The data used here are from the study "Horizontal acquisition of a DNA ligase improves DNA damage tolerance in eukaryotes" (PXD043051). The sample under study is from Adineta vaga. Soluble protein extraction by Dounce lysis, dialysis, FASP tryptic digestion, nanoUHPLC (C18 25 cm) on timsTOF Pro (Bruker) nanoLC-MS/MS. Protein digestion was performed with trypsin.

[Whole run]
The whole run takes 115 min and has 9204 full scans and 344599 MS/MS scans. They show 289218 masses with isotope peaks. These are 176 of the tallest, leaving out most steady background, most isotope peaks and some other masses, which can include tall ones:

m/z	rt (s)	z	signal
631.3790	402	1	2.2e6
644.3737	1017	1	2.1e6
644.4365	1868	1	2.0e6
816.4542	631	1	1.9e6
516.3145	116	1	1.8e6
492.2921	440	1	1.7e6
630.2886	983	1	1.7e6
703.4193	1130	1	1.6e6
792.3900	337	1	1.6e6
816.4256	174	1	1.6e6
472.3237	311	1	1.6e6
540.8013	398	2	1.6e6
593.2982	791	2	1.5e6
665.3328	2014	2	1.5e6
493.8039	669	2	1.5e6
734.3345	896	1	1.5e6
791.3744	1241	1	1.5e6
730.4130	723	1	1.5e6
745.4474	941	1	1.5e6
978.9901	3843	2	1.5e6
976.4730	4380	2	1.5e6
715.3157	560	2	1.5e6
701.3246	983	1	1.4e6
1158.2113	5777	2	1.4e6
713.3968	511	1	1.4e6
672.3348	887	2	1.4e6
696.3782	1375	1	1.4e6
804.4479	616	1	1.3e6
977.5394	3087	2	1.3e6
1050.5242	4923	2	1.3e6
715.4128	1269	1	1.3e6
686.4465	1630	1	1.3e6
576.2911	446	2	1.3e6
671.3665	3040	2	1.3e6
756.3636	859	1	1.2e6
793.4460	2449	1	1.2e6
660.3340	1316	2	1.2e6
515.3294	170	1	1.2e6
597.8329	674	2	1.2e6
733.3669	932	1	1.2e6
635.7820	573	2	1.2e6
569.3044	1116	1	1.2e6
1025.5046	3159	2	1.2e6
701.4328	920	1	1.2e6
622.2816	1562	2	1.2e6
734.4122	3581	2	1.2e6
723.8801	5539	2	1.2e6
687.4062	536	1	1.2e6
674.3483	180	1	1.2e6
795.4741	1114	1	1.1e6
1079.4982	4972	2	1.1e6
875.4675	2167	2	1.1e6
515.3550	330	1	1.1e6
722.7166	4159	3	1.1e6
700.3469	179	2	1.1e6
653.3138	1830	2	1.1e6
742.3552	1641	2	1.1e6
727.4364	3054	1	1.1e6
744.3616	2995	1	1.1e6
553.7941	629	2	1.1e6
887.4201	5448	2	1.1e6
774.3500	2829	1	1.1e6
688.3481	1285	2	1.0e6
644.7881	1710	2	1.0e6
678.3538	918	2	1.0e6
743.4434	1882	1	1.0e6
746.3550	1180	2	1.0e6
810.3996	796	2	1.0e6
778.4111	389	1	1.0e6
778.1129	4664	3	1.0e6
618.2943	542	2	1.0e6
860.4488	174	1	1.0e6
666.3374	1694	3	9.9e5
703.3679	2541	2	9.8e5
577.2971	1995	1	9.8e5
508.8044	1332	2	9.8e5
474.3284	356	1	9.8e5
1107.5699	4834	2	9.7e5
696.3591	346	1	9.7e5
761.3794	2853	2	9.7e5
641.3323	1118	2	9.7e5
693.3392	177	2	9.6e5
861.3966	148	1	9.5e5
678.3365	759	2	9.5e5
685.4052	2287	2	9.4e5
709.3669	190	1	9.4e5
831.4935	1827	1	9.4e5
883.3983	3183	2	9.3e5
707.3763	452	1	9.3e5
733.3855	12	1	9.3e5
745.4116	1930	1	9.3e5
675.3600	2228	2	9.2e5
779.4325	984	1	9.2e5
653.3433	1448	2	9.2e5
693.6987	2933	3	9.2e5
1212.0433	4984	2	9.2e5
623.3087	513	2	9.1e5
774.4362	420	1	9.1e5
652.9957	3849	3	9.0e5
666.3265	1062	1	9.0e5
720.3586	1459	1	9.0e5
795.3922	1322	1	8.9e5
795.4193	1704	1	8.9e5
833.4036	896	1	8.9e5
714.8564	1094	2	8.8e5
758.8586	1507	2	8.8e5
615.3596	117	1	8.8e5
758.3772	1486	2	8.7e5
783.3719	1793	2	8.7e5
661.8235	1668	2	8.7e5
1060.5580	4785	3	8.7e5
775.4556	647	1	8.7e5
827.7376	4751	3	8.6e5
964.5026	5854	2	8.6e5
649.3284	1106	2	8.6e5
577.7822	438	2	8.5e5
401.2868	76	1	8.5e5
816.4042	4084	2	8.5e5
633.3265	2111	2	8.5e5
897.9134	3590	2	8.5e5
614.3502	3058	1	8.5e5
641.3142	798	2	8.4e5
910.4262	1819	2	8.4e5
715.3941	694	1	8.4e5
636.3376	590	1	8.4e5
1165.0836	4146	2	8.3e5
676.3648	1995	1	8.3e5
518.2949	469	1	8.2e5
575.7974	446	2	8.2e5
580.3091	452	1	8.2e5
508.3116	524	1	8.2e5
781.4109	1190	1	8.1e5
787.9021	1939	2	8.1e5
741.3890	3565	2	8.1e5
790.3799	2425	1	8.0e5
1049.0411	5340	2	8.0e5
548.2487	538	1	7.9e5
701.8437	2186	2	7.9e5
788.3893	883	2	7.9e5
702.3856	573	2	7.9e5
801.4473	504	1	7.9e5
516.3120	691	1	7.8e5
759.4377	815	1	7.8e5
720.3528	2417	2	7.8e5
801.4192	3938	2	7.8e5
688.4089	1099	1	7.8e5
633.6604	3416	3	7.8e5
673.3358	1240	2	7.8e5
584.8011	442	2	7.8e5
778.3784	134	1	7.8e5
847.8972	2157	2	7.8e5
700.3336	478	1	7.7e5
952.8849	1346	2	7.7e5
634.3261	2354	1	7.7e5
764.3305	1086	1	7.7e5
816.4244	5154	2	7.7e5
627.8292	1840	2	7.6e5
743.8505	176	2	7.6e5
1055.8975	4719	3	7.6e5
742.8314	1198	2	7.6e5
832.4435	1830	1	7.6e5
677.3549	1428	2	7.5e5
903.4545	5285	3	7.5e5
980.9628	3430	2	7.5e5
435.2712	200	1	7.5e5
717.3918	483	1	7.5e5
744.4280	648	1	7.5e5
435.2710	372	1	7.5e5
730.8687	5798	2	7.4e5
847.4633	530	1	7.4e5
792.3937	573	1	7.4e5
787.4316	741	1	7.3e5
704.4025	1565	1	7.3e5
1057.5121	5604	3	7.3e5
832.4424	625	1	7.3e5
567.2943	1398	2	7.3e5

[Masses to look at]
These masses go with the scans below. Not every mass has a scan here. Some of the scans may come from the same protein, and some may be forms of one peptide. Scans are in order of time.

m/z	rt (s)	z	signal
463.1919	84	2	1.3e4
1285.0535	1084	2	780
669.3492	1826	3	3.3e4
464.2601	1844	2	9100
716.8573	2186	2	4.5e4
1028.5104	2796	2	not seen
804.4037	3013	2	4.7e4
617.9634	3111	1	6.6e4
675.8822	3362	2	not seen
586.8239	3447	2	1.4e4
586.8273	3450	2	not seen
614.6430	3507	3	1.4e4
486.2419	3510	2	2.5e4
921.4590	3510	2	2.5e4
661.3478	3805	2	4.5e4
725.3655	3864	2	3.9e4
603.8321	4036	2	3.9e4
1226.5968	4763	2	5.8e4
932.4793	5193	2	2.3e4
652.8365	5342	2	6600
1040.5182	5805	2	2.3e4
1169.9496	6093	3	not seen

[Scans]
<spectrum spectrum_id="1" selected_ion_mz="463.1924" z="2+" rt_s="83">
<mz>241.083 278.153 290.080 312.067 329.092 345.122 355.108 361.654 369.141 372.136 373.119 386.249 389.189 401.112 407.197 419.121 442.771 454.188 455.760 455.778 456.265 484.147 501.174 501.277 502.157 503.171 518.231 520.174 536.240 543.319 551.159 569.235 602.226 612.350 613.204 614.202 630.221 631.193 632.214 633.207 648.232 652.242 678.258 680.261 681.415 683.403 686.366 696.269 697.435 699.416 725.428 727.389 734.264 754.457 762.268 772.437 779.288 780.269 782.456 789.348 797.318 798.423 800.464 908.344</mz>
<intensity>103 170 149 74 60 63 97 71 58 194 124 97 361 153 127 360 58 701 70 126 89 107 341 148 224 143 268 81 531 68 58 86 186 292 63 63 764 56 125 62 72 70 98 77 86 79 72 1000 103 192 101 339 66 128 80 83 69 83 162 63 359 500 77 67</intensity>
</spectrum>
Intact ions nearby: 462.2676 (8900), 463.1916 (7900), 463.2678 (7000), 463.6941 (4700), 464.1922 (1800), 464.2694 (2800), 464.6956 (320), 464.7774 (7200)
Assigned peaks:
- y5, 696.269
- b5-H2O, 630.221
- p-H2O^2, 454.188
- y4, 536.240
- y3-H2O, 389.189
- C[+57.0215]EE internal, 419.121
- y6, 797.318
- b4-H2O, 501.174
- y4-H2O, 518.231
- b4-NH3, 502.157
- b3-H2O, 372.136
- y2, 278.153
- C[+57.0215]EE-H2O internal, 401.112
- C[+57.0215]E internal, 290.080
- y3, 407.197
- b3-NH3, 373.119
- y5-H2O, 678.258
- TC[+57.0215]EE internal, 520.174
- b5, 648.232
Likeliest peptide: QTC[+57.0215]EEMK
Assignment confidence: strong

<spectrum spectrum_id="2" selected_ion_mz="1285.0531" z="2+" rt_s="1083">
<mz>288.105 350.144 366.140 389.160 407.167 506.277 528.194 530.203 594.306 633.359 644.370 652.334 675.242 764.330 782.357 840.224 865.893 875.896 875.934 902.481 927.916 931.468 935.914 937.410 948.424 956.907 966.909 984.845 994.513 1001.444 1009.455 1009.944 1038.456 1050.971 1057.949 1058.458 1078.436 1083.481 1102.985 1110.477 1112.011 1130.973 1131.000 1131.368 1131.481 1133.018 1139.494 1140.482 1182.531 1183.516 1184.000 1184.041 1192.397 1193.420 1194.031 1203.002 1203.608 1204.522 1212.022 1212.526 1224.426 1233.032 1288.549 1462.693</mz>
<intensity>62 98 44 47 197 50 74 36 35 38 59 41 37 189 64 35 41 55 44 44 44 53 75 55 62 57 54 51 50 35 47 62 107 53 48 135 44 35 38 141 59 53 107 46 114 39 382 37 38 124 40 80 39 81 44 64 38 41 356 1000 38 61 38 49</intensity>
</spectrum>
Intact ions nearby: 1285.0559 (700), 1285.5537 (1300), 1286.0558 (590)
Assigned peaks: no ion series assigned
Likeliest peptide: no confident match

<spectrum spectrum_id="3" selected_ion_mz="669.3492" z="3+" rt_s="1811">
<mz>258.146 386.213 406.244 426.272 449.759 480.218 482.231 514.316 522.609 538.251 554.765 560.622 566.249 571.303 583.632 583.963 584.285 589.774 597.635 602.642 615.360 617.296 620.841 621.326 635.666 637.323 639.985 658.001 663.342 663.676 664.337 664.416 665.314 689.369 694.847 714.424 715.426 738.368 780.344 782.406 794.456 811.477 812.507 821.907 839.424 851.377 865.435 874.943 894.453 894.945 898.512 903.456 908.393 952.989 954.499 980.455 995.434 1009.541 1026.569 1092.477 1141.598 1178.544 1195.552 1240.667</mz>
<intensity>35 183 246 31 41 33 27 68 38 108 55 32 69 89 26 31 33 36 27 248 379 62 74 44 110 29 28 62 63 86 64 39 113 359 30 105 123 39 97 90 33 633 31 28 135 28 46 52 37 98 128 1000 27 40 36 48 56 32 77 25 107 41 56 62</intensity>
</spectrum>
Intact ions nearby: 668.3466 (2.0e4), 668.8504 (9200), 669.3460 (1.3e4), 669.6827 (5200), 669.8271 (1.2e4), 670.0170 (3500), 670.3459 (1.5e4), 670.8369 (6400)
Assigned peaks:
- y16^2, 903.456
- y7, 811.477
- y5, 615.360
- y12^2, 689.369
- y16^3, 602.642
- y7^2, 406.244
- y3, 386.213
- y14^2, 839.424
- y8, 898.512
- y17^3, 635.666
- y10, 1141.598
- y6, 714.424
- y16-NH3^2, 894.945
- y13^2, 782.406
- y10^2, 571.303
- p-NH3^3, 663.676
- y9, 1026.569
- y11^2, 620.841
- y4, 514.316
- p-H2O^3, 663.342
- y11, 1240.667
- b11, 1195.552
- b10^2, 554.765
- y15^2, 874.943
- b9, 980.455
- b8, 865.435
- y8^2, 449.759
- y17^2, 952.989
- y16-H2O^2, 894.453
- b11-NH3^2, 589.774
- b3, 258.146
- HVDQ internal, 480.218
- y7-NH3, 794.456
- y9-NH3, 1009.541
- y15^3 iso1, 583.963
- PVTK internal, 426.272
- y15^3, 583.632
Likeliest peptide: TVGANWHVDQSPVTKPNR
Assignment confidence: very strong

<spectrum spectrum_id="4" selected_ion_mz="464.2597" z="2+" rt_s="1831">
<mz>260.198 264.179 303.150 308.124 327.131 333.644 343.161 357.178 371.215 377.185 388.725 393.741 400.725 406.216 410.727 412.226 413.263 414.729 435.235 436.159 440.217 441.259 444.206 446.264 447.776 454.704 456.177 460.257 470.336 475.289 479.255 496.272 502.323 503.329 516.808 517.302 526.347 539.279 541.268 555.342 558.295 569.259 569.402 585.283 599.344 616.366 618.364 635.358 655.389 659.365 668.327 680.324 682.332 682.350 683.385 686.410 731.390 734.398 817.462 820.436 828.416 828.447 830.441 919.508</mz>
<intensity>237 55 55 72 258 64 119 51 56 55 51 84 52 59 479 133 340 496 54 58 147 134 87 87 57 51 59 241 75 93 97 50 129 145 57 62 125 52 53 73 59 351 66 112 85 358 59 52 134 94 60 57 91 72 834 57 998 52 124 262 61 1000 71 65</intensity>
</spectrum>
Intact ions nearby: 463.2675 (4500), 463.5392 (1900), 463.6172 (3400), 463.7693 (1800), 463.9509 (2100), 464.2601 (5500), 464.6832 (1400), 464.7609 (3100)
Assigned peaks: no ion series assigned
Likeliest peptide: no reliable match

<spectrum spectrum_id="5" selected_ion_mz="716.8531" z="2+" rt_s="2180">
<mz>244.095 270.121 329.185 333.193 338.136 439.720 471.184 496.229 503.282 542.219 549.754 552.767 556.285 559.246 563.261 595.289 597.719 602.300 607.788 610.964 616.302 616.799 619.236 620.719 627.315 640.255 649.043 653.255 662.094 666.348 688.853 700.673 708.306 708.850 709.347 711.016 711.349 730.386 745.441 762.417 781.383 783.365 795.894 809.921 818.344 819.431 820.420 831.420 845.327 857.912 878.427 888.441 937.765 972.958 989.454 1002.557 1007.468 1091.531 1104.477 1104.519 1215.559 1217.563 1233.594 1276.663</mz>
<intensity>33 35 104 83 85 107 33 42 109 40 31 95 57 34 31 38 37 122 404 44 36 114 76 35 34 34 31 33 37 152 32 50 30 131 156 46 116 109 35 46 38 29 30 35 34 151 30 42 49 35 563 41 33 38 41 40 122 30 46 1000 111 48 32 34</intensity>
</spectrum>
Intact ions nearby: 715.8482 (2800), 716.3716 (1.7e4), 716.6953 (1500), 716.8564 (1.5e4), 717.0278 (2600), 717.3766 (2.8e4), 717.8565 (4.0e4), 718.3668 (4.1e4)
Assigned peaks:
- y10, 1104.519
- y8, 878.427
- y11-H2O^2, 607.788
- y6, 666.348
- y9, 1007.468
- y11^2, 616.799
- y11-NH3, 1215.559
- y5, 503.282
- y8^2, 439.720
- b3, 329.185
- y10^2, 552.767
- PDYDGA internal, 619.236
- y9-H2O, 989.454
- y7, 781.383
- DGA internal, 244.095
Likeliest peptide: TVQPEPDYDGALK
Assignment confidence: very strong

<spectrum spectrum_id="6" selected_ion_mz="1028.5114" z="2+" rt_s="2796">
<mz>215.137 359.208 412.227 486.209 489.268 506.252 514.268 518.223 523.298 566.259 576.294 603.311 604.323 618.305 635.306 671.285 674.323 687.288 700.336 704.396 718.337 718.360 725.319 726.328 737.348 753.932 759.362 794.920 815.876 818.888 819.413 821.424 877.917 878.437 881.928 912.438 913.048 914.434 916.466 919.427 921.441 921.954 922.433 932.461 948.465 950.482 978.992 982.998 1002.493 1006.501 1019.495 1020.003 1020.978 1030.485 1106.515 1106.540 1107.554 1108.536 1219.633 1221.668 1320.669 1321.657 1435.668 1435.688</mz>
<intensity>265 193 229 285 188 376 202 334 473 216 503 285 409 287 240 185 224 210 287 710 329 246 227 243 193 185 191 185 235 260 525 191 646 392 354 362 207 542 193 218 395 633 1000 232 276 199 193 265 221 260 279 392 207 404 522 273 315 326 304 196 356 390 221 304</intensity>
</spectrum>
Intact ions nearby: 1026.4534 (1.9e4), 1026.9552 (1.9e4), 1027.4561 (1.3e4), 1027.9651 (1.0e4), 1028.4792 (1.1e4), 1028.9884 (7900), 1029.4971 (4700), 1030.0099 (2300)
Assigned peaks: no ion series assigned
Likeliest peptide: no peptide assigned

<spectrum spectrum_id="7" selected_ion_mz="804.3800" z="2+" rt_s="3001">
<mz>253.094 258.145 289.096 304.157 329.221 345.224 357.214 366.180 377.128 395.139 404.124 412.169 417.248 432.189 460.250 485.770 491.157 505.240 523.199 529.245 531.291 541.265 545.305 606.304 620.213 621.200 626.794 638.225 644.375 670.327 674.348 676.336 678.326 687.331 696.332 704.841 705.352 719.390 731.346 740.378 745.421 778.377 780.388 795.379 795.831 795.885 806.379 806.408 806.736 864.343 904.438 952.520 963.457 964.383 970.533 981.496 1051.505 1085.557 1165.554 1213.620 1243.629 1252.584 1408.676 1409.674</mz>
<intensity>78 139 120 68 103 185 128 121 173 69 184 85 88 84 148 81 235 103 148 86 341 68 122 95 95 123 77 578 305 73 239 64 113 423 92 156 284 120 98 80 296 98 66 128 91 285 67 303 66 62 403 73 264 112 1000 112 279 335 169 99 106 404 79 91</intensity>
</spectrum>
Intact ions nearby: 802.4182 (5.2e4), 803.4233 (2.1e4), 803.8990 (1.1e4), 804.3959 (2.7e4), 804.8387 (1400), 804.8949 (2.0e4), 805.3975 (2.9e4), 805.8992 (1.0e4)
Assigned peaks:
- y9, 970.533
- b5, 638.225
- y12^2, 687.331
- y5, 531.291
- y10, 1085.557
- y6, 644.375
- y7, 745.421
- SC[+57.0215]QD internal, 491.157
- y3, 345.224
- C[+57.0215]QD internal, 404.124
- b3-H2O, 377.128
- b4, 523.199
- y4, 460.250
- p-H2O^2, 795.379
- b5-NH3, 621.200
- C[+57.0215]Q internal, 289.096
- y12-H2O^2, 678.326
- b8, 964.383
- y11, 1213.620
- b5-H2O, 620.213
- y9^2, 485.770
- y9-H2O, 952.520
- b3, 395.139
Likeliest peptide: FSC[+57.0215]QDPQTLADGLR
Assignment confidence: very strong
Another precursor seems to contribute: SIGVSNFTEEQLER [z=2] - b3 258.145, b4 357.214, y3 417.248, y4 545.305, y5 674.348, b8 806.408, y7 904.438, y8 1051.505, y9 1165.554, y10 1252.584, y12 1408.676

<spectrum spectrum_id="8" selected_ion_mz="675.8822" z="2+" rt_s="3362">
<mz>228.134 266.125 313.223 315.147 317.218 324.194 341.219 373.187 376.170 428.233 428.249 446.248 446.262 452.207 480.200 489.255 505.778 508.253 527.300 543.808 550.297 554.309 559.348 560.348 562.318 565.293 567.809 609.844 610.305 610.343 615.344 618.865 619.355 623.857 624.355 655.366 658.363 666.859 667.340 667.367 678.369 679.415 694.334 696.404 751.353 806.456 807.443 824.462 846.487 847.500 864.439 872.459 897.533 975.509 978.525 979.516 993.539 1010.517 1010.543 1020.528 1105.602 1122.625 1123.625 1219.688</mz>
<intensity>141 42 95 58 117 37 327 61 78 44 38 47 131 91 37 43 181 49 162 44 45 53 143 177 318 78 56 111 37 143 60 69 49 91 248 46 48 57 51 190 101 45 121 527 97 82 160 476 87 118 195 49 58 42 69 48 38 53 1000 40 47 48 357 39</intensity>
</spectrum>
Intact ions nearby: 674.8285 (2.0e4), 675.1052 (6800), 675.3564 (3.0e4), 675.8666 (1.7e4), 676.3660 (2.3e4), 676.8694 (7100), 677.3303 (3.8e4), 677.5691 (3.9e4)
Assigned peaks:
- y8, 1010.543
- y6, 696.404
- y7, 824.462
- y9, 1123.625
- b3, 341.219
- y9^2, 562.318
- p-NH3^2, 667.367
- y8^2, 505.778
- b4, 527.300
- y7-NH3, 807.443
- y10-NH3^2, 610.343
- y5, 559.348
- b2, 228.134
- y4, 446.262
- y3, 317.218
- y10-H2O^2, 609.844
- a3, 313.223
- WQH internal, 452.207
- y7-H2O, 806.456
- IWQH internal, 565.293
- y10^2, 618.865
- WQ internal, 315.147
- QHLE internal, 508.253
- y9-H2O, 1105.602
- b5, 655.366
- IWQ internal, 428.233
- QH internal, 266.125
- y10-NH3, 1219.688
- y4-H2O, 428.249
- b3-NH3, 324.194
Likeliest peptide: NLIWQHLEGLK
Assignment confidence: very strong

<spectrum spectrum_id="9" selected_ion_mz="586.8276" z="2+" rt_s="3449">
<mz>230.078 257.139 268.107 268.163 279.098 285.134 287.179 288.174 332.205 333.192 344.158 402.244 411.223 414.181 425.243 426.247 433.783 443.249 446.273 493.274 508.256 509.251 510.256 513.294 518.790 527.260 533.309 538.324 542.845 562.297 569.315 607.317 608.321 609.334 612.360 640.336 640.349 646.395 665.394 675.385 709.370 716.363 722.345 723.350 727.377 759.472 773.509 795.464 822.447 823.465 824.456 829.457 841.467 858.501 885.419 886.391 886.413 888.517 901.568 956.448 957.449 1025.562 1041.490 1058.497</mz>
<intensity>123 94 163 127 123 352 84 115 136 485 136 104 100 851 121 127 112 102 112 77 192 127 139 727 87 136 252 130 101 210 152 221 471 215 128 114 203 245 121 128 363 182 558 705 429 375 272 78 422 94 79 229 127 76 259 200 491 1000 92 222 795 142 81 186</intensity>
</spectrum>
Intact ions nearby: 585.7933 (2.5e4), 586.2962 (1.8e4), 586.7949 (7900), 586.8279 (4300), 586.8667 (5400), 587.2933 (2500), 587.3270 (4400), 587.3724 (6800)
Assigned peaks:
- y7, 888.517
- b3, 414.181
- y8^2, 513.294
- y2, 333.192
- b6, 727.377
- b7-H2O, 822.447
- y6, 759.472
- b6-H2O, 709.370
- b2, 285.134
- y4, 533.309
- y5, 646.395
- b5, 640.349
- y8, 1025.562
- b4, 527.260
- b4-H2O, 509.251
- y3, 446.273
- ELLS internal, 443.249
- a2, 257.139
- HELL internal, 493.274
Likeliest peptide: FHELLSIWK
Assignment confidence: very strong

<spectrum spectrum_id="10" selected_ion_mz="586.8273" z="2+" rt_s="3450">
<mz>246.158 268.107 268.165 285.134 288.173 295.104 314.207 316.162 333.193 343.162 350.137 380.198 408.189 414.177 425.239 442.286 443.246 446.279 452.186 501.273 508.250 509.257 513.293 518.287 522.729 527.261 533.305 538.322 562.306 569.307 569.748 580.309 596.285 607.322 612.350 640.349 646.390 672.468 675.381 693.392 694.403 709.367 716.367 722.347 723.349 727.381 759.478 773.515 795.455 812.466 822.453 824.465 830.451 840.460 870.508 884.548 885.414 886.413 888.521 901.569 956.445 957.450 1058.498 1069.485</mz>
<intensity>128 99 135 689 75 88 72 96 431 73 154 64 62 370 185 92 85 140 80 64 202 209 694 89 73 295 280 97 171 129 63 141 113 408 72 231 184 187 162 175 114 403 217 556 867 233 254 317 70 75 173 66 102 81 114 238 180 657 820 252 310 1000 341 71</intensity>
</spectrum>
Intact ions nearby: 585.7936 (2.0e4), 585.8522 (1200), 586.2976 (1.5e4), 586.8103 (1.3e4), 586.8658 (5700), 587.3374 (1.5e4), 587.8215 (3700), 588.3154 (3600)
Same precursor as scan 9 and at about the same time. Shared peaks include that scan's b6, y2, y3, y4, y5, y6, y7 and y8^2.
Assigned peaks:
- y7, 888.521
- y8^2, 513.293
- b2, 285.134
- y2, 333.193
- b6-H2O, 709.367
- b3, 414.177
- b4, 527.261
- y4, 533.305
- y6, 759.478
- b6, 727.381
- b5, 640.349
- b4-H2O, 509.257
- y5, 646.390
- b7-H2O, 822.453
- y3, 446.279
- y7-H2O, 870.508
- y2-NH3, 316.162
- b7, 840.460
- a7, 812.466
- LLS internal, 314.207
- a5, 612.350
Likeliest peptide: FHELLSIWK
Assignment confidence: very strong

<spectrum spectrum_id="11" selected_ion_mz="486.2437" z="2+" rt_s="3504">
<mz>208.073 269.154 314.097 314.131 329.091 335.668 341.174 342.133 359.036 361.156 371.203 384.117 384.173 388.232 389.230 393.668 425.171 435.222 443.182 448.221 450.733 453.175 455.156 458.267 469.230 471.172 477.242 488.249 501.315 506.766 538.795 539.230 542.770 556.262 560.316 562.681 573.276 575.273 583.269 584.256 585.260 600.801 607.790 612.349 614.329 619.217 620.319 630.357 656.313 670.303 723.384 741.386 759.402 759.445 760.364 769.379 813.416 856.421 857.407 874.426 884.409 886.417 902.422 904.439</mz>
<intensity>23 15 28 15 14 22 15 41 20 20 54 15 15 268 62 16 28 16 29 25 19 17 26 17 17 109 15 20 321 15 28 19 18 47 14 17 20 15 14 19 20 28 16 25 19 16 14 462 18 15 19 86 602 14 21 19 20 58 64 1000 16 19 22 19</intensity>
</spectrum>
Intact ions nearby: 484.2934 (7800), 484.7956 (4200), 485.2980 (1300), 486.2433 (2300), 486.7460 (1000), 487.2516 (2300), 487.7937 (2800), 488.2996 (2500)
Assigned peaks:
- y8, 874.426
- y7, 759.402
- y6, 630.357
- y5, 501.315
- y4, 388.232
- b4, 471.172
- y7-H2O, 741.386
- y8-NH3, 857.407
- y8-H2O, 856.421
- y4-NH3, 371.203
- a5, 556.262
- b3, 342.133
- y6-H2O, 612.349
- b5, 584.256
- a3, 314.131
- p-H2O^2, 477.242
Likeliest peptide: PDEEIGGVR
Assignment confidence: very strong

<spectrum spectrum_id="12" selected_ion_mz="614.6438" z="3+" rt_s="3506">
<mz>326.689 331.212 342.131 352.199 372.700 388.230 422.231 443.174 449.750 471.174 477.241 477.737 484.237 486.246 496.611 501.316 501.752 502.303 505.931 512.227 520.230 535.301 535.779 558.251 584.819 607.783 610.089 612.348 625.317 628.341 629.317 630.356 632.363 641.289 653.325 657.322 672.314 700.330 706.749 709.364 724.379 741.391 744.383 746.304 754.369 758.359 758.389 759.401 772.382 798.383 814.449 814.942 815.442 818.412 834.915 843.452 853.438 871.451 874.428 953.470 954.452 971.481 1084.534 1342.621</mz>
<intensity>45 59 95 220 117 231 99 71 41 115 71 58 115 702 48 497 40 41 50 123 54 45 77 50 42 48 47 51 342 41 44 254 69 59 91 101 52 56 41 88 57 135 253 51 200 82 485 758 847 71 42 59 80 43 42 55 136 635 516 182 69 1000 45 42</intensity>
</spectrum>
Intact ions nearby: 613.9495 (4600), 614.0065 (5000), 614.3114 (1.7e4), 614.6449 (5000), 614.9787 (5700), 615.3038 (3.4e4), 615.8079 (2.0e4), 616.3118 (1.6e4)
Compared with scan 11, the neutral mass is about 870.44 Da heavier. The peaks in common include that scan's y4, y5, y6, y7 and y8.
Assigned peaks:
- y9, 971.481
- b6, 772.382
- y7, 759.401
- y9^2, 486.246
- b7, 871.451
- y8, 874.428
- y5, 501.316
- b5, 625.317
- y6, 630.356
- a6, 744.383
- y4, 388.230
- b3, 352.199
- b6-H2O, 754.369
- y9-H2O, 953.470
- b7-H2O, 853.438
- y7-H2O, 741.391
- b4, 512.227
- PDEE internal, 471.174
- a4, 484.237
- PDE internal, 342.131
- y10^2, 535.779
- y9-H2O^2, 477.241
- y9-NH3, 954.452
- y3, 331.212
- a7, 843.452
- y6-H2O, 612.348
- HC[+57.0215]LF internal, 558.251
Likeliest peptide: TIHC[+57.0215]LFVPDEEIGGVR
Assignment confidence: very strong

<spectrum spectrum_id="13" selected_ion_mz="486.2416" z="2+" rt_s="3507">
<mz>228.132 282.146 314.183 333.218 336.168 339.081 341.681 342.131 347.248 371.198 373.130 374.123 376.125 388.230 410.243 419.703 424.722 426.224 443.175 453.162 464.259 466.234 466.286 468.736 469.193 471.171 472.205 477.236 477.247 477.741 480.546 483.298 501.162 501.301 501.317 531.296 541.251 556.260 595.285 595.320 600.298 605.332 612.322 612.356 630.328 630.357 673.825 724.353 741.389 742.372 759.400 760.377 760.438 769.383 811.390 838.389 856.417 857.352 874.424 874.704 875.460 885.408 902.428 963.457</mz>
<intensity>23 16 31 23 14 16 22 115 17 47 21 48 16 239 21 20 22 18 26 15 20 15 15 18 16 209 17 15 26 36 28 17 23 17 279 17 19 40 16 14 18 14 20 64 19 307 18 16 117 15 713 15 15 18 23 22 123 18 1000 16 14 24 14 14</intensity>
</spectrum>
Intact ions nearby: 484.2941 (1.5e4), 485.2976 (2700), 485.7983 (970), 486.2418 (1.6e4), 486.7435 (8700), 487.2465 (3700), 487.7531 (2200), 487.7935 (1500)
The same precursor as scan 11 and at about the same time. Recurring here: that scan's b3, b4, y4, y5, y6, y7 and y8.
Assigned peaks:
- y8, 874.424
- y7, 759.400
- y6, 630.357
- y5, 501.317
- y4, 388.230
- b4, 471.171
- y8-H2O, 856.417
- y7-H2O, 741.389
- b3, 342.131
- y6-H2O, 612.356
- y4-NH3, 371.198
- y3-NH3, 314.183
- a4, 443.175
- IGG internal, 228.132
- p-H2O^2, 477.236
- b4-H2O, 453.162
- y7-NH3, 742.372
Likeliest peptide: PDEEIGGVR
Assignment confidence: very strong

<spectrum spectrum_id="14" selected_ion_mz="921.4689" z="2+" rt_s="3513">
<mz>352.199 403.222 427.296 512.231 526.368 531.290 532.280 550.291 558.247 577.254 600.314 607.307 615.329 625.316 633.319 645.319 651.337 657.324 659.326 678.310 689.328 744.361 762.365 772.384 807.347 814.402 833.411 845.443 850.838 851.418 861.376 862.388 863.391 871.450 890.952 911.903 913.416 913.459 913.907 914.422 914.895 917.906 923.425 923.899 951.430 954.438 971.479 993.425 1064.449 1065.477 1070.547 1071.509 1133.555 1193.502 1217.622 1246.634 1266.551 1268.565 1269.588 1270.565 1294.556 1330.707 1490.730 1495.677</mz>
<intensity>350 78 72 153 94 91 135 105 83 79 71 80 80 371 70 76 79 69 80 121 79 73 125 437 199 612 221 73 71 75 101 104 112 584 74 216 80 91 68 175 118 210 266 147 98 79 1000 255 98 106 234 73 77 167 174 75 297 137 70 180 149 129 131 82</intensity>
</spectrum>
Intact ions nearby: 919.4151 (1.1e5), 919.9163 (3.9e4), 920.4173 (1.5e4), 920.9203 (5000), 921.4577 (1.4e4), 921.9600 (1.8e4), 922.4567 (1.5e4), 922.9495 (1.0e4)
The same neutral mass as scan 12, in a different charge state and at about the same time. The peaks in common include that scan's b3, b4, b5, b6, b7 and y9.
Assigned peaks:
- y9, 971.479
- y14^2, 814.402
- b7, 871.450
- b6, 772.384
- b5, 625.316
- b3, 352.199
- y10, 1070.547
- y11, 1217.622
- b4, 512.231
- y13, 1490.730
- y12, 1330.707
- HC[+57.0215]LF internal, 558.247
- b5-H2O, 607.307
- y11-H2O^2, 600.314
Likeliest peptide: TIHC[+57.0215]LFVPDEEIGGVR
Assignment confidence: strong
Another precursor seems to contribute: STLTFTEAWETDNNSK [z=2] - b4 403.222, b5 550.291, b6 651.337, y6 678.310, y7 807.347, b8 851.418, y8 993.425, y11 1294.556

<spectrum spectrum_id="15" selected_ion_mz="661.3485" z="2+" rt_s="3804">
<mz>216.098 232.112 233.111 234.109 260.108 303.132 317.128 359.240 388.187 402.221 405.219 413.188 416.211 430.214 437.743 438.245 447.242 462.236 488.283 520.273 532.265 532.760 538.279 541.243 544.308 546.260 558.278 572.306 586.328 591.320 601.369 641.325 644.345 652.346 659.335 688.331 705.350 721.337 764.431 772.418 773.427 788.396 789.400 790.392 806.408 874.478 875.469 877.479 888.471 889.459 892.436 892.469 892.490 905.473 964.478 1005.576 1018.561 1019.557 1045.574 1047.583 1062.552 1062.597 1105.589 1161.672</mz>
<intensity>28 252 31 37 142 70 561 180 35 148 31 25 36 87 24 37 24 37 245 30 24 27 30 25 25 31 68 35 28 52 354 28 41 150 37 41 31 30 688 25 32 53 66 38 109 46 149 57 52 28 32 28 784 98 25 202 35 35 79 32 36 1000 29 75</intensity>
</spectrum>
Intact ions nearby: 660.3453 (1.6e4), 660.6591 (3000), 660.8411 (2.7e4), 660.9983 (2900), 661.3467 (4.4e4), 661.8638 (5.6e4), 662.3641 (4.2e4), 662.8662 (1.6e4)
Assigned peaks:
- y9, 1062.597
- y7, 892.490
- y6, 764.431
- b3, 317.128
- y5, 601.369
- a2, 232.112
- y4, 488.283
- y8, 1005.576
- y3, 359.240
- p-H2O^2, 652.346
- y7-NH3, 875.469
- a4, 402.221
- b2, 260.108
- b4, 430.214
- y9-NH3, 1045.574
- y10, 1161.672
- b5, 558.278
- y7-H2O, 874.478
- GIQY internal, 462.236
- b6, 721.337
- b5-NH3, 541.243
- y7-H2O^2, 437.743
Likeliest peptide: C[+57.0215]VGIQYLEAIR
Assignment confidence: very strong

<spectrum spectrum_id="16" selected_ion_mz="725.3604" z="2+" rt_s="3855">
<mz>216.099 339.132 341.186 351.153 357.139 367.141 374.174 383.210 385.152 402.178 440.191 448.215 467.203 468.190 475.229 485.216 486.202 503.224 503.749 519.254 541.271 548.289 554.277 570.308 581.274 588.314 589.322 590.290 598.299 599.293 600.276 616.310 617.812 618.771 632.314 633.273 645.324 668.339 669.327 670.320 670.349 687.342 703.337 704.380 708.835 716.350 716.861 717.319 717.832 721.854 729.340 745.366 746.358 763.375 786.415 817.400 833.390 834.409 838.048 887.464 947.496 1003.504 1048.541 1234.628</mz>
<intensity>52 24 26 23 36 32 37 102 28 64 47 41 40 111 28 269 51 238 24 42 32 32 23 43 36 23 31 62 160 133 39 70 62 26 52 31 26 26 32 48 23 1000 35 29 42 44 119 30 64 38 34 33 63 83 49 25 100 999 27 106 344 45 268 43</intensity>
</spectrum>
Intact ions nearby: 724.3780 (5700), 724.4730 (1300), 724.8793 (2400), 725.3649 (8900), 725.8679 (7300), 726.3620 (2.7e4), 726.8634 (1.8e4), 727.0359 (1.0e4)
Assigned peaks:
- y7, 687.342
- y8, 834.409
- y9, 947.496
- b4-H2O, 485.216
- y10, 1048.541
- b4, 503.224
- b5-H2O, 598.299
- b6, 763.375
- b5, 616.310
- b3, 402.178
- b6-NH3, 746.358
- y11^2, 617.812
- y6, 590.290
- b2, 216.099
- b4-NH3, 486.202
- y7-NH3, 670.320
- p-H2O^2, 716.350
- y11, 1234.628
- y5, 519.254
- y4, 448.215
- b6-H2O, 745.366
- WTIF internal, 548.289
- y7-H2O, 669.327
- a4, 475.229
- b3-NH3, 385.152
- a5, 588.314
Likeliest peptide: TNWTIFPAATDGR
Assignment confidence: very strong

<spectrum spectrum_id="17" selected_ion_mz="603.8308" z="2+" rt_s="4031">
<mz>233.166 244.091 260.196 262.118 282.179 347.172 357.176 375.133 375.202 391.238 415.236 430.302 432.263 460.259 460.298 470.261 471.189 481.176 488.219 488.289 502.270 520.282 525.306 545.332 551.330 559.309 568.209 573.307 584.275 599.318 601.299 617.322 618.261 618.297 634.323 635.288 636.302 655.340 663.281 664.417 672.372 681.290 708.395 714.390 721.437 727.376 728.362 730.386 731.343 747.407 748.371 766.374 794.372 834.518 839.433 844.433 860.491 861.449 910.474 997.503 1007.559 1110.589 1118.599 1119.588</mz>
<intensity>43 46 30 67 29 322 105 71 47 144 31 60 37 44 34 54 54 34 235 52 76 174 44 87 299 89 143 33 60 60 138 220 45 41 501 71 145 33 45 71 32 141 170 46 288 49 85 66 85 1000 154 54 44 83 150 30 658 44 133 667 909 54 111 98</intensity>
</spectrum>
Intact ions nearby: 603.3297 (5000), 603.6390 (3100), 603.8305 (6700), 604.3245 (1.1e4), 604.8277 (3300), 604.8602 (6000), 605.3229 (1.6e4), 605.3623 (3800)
Assigned peaks:
- y6, 747.407
- y8, 1007.559
- y7, 860.491
- y5, 634.323
- b3, 347.172
- LNEM internal, 488.219
- y4, 520.282
- y3, 391.238
- y9-NH3, 1118.599
- LNE internal, 357.176
- y9-H2O^2, 559.309
- y4-H2O, 502.270
- NEM internal, 375.133
- y6-NH3, 730.386
- ILNE internal, 470.261
- FILN internal, 488.289
- NE internal, 244.091
- b4, 460.259
- a4, 432.263
- y2, 260.196
Likeliest peptide: AQFILNEMLK
Assignment confidence: very strong

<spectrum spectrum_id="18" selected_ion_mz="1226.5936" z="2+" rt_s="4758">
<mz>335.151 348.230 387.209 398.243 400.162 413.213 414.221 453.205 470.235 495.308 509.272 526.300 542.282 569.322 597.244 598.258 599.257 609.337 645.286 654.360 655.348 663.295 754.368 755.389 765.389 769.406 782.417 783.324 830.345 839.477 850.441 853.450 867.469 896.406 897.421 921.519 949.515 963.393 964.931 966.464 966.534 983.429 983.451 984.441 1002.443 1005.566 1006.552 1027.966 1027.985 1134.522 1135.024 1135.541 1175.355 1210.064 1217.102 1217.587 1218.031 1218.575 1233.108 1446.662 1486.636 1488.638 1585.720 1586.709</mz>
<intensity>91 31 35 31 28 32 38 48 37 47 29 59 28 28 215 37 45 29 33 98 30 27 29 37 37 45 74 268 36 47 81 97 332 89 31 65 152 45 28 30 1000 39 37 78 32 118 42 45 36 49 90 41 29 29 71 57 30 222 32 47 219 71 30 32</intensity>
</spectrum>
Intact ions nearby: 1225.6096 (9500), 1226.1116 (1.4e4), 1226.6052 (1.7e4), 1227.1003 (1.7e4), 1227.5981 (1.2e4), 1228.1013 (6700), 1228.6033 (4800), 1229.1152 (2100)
Assigned peaks:
- b10, 966.534
- b9, 867.469
- y5, 783.324
- y11, 1486.636
- y4, 597.244
- b10-NH3, 949.515
- b7, 654.360
- y2, 335.151
- y19^2 iso1, 1135.024
- y6, 896.406
- b9-NH3, 850.441
- b6, 526.300
- p-H2O^2, 1217.587
- y19^2, 1134.522
- a9, 839.477
- y16^2, 1027.966
- VQQN internal, 470.235
- y7, 983.451
- GVQQ internal, 413.213
- b5, 398.243
- y12, 1585.720
- b6-NH3, 509.272
Likeliest peptide: IAGGVQQNVVPDQYSLWFDC[+57.0215]R
Assignment confidence: very strong

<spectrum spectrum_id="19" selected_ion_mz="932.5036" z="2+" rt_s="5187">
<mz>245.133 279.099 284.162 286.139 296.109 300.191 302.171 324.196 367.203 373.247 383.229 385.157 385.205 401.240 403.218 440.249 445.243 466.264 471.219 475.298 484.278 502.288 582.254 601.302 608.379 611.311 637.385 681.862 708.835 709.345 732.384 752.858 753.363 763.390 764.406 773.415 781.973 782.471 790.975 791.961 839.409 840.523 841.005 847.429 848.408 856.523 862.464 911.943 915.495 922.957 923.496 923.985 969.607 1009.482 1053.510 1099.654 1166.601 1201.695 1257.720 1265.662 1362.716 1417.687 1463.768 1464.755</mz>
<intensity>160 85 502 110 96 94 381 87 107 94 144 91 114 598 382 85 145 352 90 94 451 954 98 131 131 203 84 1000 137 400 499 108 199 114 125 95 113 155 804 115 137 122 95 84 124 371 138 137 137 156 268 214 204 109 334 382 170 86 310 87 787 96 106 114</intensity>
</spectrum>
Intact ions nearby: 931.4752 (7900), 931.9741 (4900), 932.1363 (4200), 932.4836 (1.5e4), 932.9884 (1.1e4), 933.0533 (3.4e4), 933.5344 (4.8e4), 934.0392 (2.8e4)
Assigned peaks:
- y12^2, 681.862
- b5, 502.288
- y12, 1362.716
- b4, 401.240
- b3-H2O, 284.162
- y13^2, 732.384
- b5-H2O, 484.278
- b3, 302.171
- y9, 1053.510
- p-H2O^2, 923.496
- p-NH3^2, 923.985
- y10, 1166.601
- b4-H2O, 383.229
- y7, 839.409
- y13, 1463.768
- a4, 373.247
- TVV internal, 300.191
- y11, 1265.662
Likeliest peptide: TTVVTPVIDVIDDTTFK
Assignment confidence: very strong

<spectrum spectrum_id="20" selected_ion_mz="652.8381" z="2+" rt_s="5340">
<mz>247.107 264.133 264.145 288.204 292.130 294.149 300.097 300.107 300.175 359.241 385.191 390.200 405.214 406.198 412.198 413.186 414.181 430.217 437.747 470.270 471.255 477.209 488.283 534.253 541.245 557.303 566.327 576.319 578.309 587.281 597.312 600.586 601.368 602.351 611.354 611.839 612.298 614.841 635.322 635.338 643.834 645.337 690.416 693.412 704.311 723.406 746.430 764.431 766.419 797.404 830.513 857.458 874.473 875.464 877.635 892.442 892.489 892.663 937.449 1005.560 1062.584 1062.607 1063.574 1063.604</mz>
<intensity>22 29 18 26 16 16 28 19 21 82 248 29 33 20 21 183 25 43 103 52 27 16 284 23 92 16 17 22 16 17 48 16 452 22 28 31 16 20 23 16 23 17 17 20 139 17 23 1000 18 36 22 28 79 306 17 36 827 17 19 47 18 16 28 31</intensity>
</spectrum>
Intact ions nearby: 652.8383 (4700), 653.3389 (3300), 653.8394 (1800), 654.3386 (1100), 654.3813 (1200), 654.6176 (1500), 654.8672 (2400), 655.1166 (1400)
Compared with scan 15, this peptide measures about 17.02 Da lighter. The peaks in common include scan 15's y3, y4, y5, y6 and y7. Moved by the same mass: that scan's b4 to 413.186, b5 to 541.245, b6 to 704.311.
Assigned peaks:
- y6, 764.431
- y7, 892.489
- y5, 601.368
- y7-NH3, 875.464
- y4, 488.283
- a4, 385.191
- b4, 413.186
- b6, 704.311
- y7-H2O^2, 437.747
- b5, 541.245
- y3, 359.241
- y7-H2O, 874.473
- y4-H2O, 470.270
- IQY internal, 405.214
- QY-CO internal, 264.133
- y4-NH3, 471.255
- y2, 288.204
- p-H2O^2, 643.834
- QYLE internal, 534.253
- YLE internal, 406.198
- QY internal, 292.130
Likeliest peptide: C[+39.9949]VGIQYLEAIR
Assignment confidence: moderate

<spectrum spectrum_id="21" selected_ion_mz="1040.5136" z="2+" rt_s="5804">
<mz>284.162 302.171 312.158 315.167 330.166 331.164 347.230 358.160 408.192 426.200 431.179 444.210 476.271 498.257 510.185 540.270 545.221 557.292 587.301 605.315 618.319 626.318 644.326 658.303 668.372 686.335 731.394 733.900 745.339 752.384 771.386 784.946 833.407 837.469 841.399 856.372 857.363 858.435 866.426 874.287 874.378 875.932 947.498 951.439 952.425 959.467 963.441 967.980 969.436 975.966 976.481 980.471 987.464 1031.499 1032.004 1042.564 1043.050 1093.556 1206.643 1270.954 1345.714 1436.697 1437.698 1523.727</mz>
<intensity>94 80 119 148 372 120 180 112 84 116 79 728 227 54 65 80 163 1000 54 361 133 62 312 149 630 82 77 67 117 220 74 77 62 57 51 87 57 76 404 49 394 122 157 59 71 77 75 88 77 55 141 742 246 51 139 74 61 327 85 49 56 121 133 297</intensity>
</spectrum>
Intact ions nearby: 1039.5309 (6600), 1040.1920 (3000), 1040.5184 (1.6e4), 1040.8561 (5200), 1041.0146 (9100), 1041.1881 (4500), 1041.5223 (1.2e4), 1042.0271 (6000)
Assigned peaks:
- b5, 557.292
- y8, 980.471
- b4, 444.210
- y7, 866.426
- b8, 874.378
- b3, 330.166
- y5, 605.315
- y9, 1093.556
- b6, 644.326
- y13, 1523.727
- b9, 987.464
- y4, 476.271
- y6, 752.384
- y3, 347.230
- SIN internal, 315.167
- p-NH3^2, 1032.004
- y12 iso1, 1437.698
- y15^2, 875.932
- y12, 1436.697
- b3-H2O, 312.158
- b4-H2O, 426.200
- b8-H2O, 856.372
- y10, 1206.643
- a3, 302.171
- b5-NH3, 540.270
- LSDD internal, 431.179
- a9, 959.467
- y8-NH3, 963.441
- b6-H2O, 626.318
- y5-H2O, 587.301
- p-H2O^2, 1031.499
Likeliest peptide: [+42.0106]-SSINLSDDLLNNFEESIK
Assignment confidence: very strong

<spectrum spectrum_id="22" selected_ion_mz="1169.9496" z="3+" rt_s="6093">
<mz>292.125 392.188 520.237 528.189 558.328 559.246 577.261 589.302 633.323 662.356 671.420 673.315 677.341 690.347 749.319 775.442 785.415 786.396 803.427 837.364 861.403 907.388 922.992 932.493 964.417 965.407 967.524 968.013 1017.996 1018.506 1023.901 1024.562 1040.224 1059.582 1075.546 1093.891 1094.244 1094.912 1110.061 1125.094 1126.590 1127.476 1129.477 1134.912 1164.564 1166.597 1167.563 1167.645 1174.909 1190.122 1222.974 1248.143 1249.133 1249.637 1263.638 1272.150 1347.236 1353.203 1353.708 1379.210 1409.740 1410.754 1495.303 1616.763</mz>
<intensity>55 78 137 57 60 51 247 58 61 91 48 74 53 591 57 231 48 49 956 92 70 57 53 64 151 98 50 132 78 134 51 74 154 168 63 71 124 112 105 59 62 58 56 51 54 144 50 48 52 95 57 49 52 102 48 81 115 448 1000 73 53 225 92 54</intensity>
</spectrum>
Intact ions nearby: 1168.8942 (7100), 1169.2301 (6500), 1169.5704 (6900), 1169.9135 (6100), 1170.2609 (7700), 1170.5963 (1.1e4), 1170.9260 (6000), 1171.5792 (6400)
Assigned peaks: no ion series assigned
Likeliest peptide: no confident match

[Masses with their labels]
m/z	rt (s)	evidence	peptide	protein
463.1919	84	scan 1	QTC[+57.0215]EEMK	N-acyl-aliphatic-L-amino acid amidohydrolase (A0A814JM58)
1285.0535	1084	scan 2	no label	-
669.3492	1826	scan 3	TVGANWHVDQSPVTKPNR	a variant or close relative of Phytanoyl-CoA dioxygenase (A0A813MD28)
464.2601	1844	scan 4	no label	-
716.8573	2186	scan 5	TVQPEPDYDGALK	N-acyl-aliphatic-L-amino acid amidohydrolase (A0A814JM58)
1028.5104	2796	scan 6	no label	-
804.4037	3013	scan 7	FSC[+57.0215]QDPQTLADGLR	Phytanoyl-CoA dioxygenase (A0A813MD28)
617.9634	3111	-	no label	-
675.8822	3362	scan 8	NLIWQHLEGLK	Phytanoyl-CoA dioxygenase (A0A813MD28)
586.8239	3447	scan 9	FHELLSIWK	Phytanoyl-CoA dioxygenase (A0A813MD28)
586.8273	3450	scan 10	FHELLSIWK	Phytanoyl-CoA dioxygenase (A0A813MD28)
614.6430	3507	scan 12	TIHC[+57.0215]LFVPDEEIGGVR	N-acyl-aliphatic-L-amino acid amidohydrolase (A0A814JM58)
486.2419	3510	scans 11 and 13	PDEEIGGVR	N-acyl-aliphatic-L-amino acid amidohydrolase (A0A814JM58)
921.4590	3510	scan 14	TIHC[+57.0215]LFVPDEEIGGVR	N-acyl-aliphatic-L-amino acid amidohydrolase (A0A814JM58)
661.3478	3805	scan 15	C[+57.0215]VGIQYLEAIR	N-acyl-aliphatic-L-amino acid amidohydrolase (A0A814JM58)
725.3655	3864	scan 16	TNWTIFPAATDGR	N-acyl-aliphatic-L-amino acid amidohydrolase (A0A814JM58)
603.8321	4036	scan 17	AQFILNEMLK	N-acyl-aliphatic-L-amino acid amidohydrolase (A0A814JM58)
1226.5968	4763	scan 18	IAGGVQQNVVPDQYSLWFDC[+57.0215]R	N-acyl-aliphatic-L-amino acid amidohydrolase (A0A814JM58)
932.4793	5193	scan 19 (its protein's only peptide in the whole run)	TTVVTPVIDVIDDTTFK	Polypeptide N-acetylgalactosaminyltransferase (A0A814WNE9) (rests on one peptide)
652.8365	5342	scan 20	C[+39.9949]VGIQYLEAIR (uncertain)	N-acyl-aliphatic-L-amino acid amidohydrolase (A0A814JM58), if the peptide is right
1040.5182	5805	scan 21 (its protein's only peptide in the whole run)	[+42.0106]-SSINLSDDLLNNFEESIK	Mediator of RNA polymerase II transcription subunit 28 (A0A813U7P5) (rests on one peptide)
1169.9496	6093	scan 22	no label	-

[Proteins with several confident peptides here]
- Scans 1, 5, 11, 12, 13, 14, 15, 16, 17 and 18: 8 peptides of N-acyl-aliphatic-L-amino acid amidohydrolase (EDS130_LOCUS11061, A0A814JM58, Adineta ricciae). These scans cover residues 22-34, 112-122, 134-149, 215-224, 256-276, 332-338 and 341-353 of its 404 residues. Scan 20 may belong here too.
- Scans 3, 7, 8, 9 and 10: 4 peptides of Phytanoyl-CoA dioxygenase (JYZ213_LOCUS6, A0A813MD28, Adineta steineri) or of its close relatives.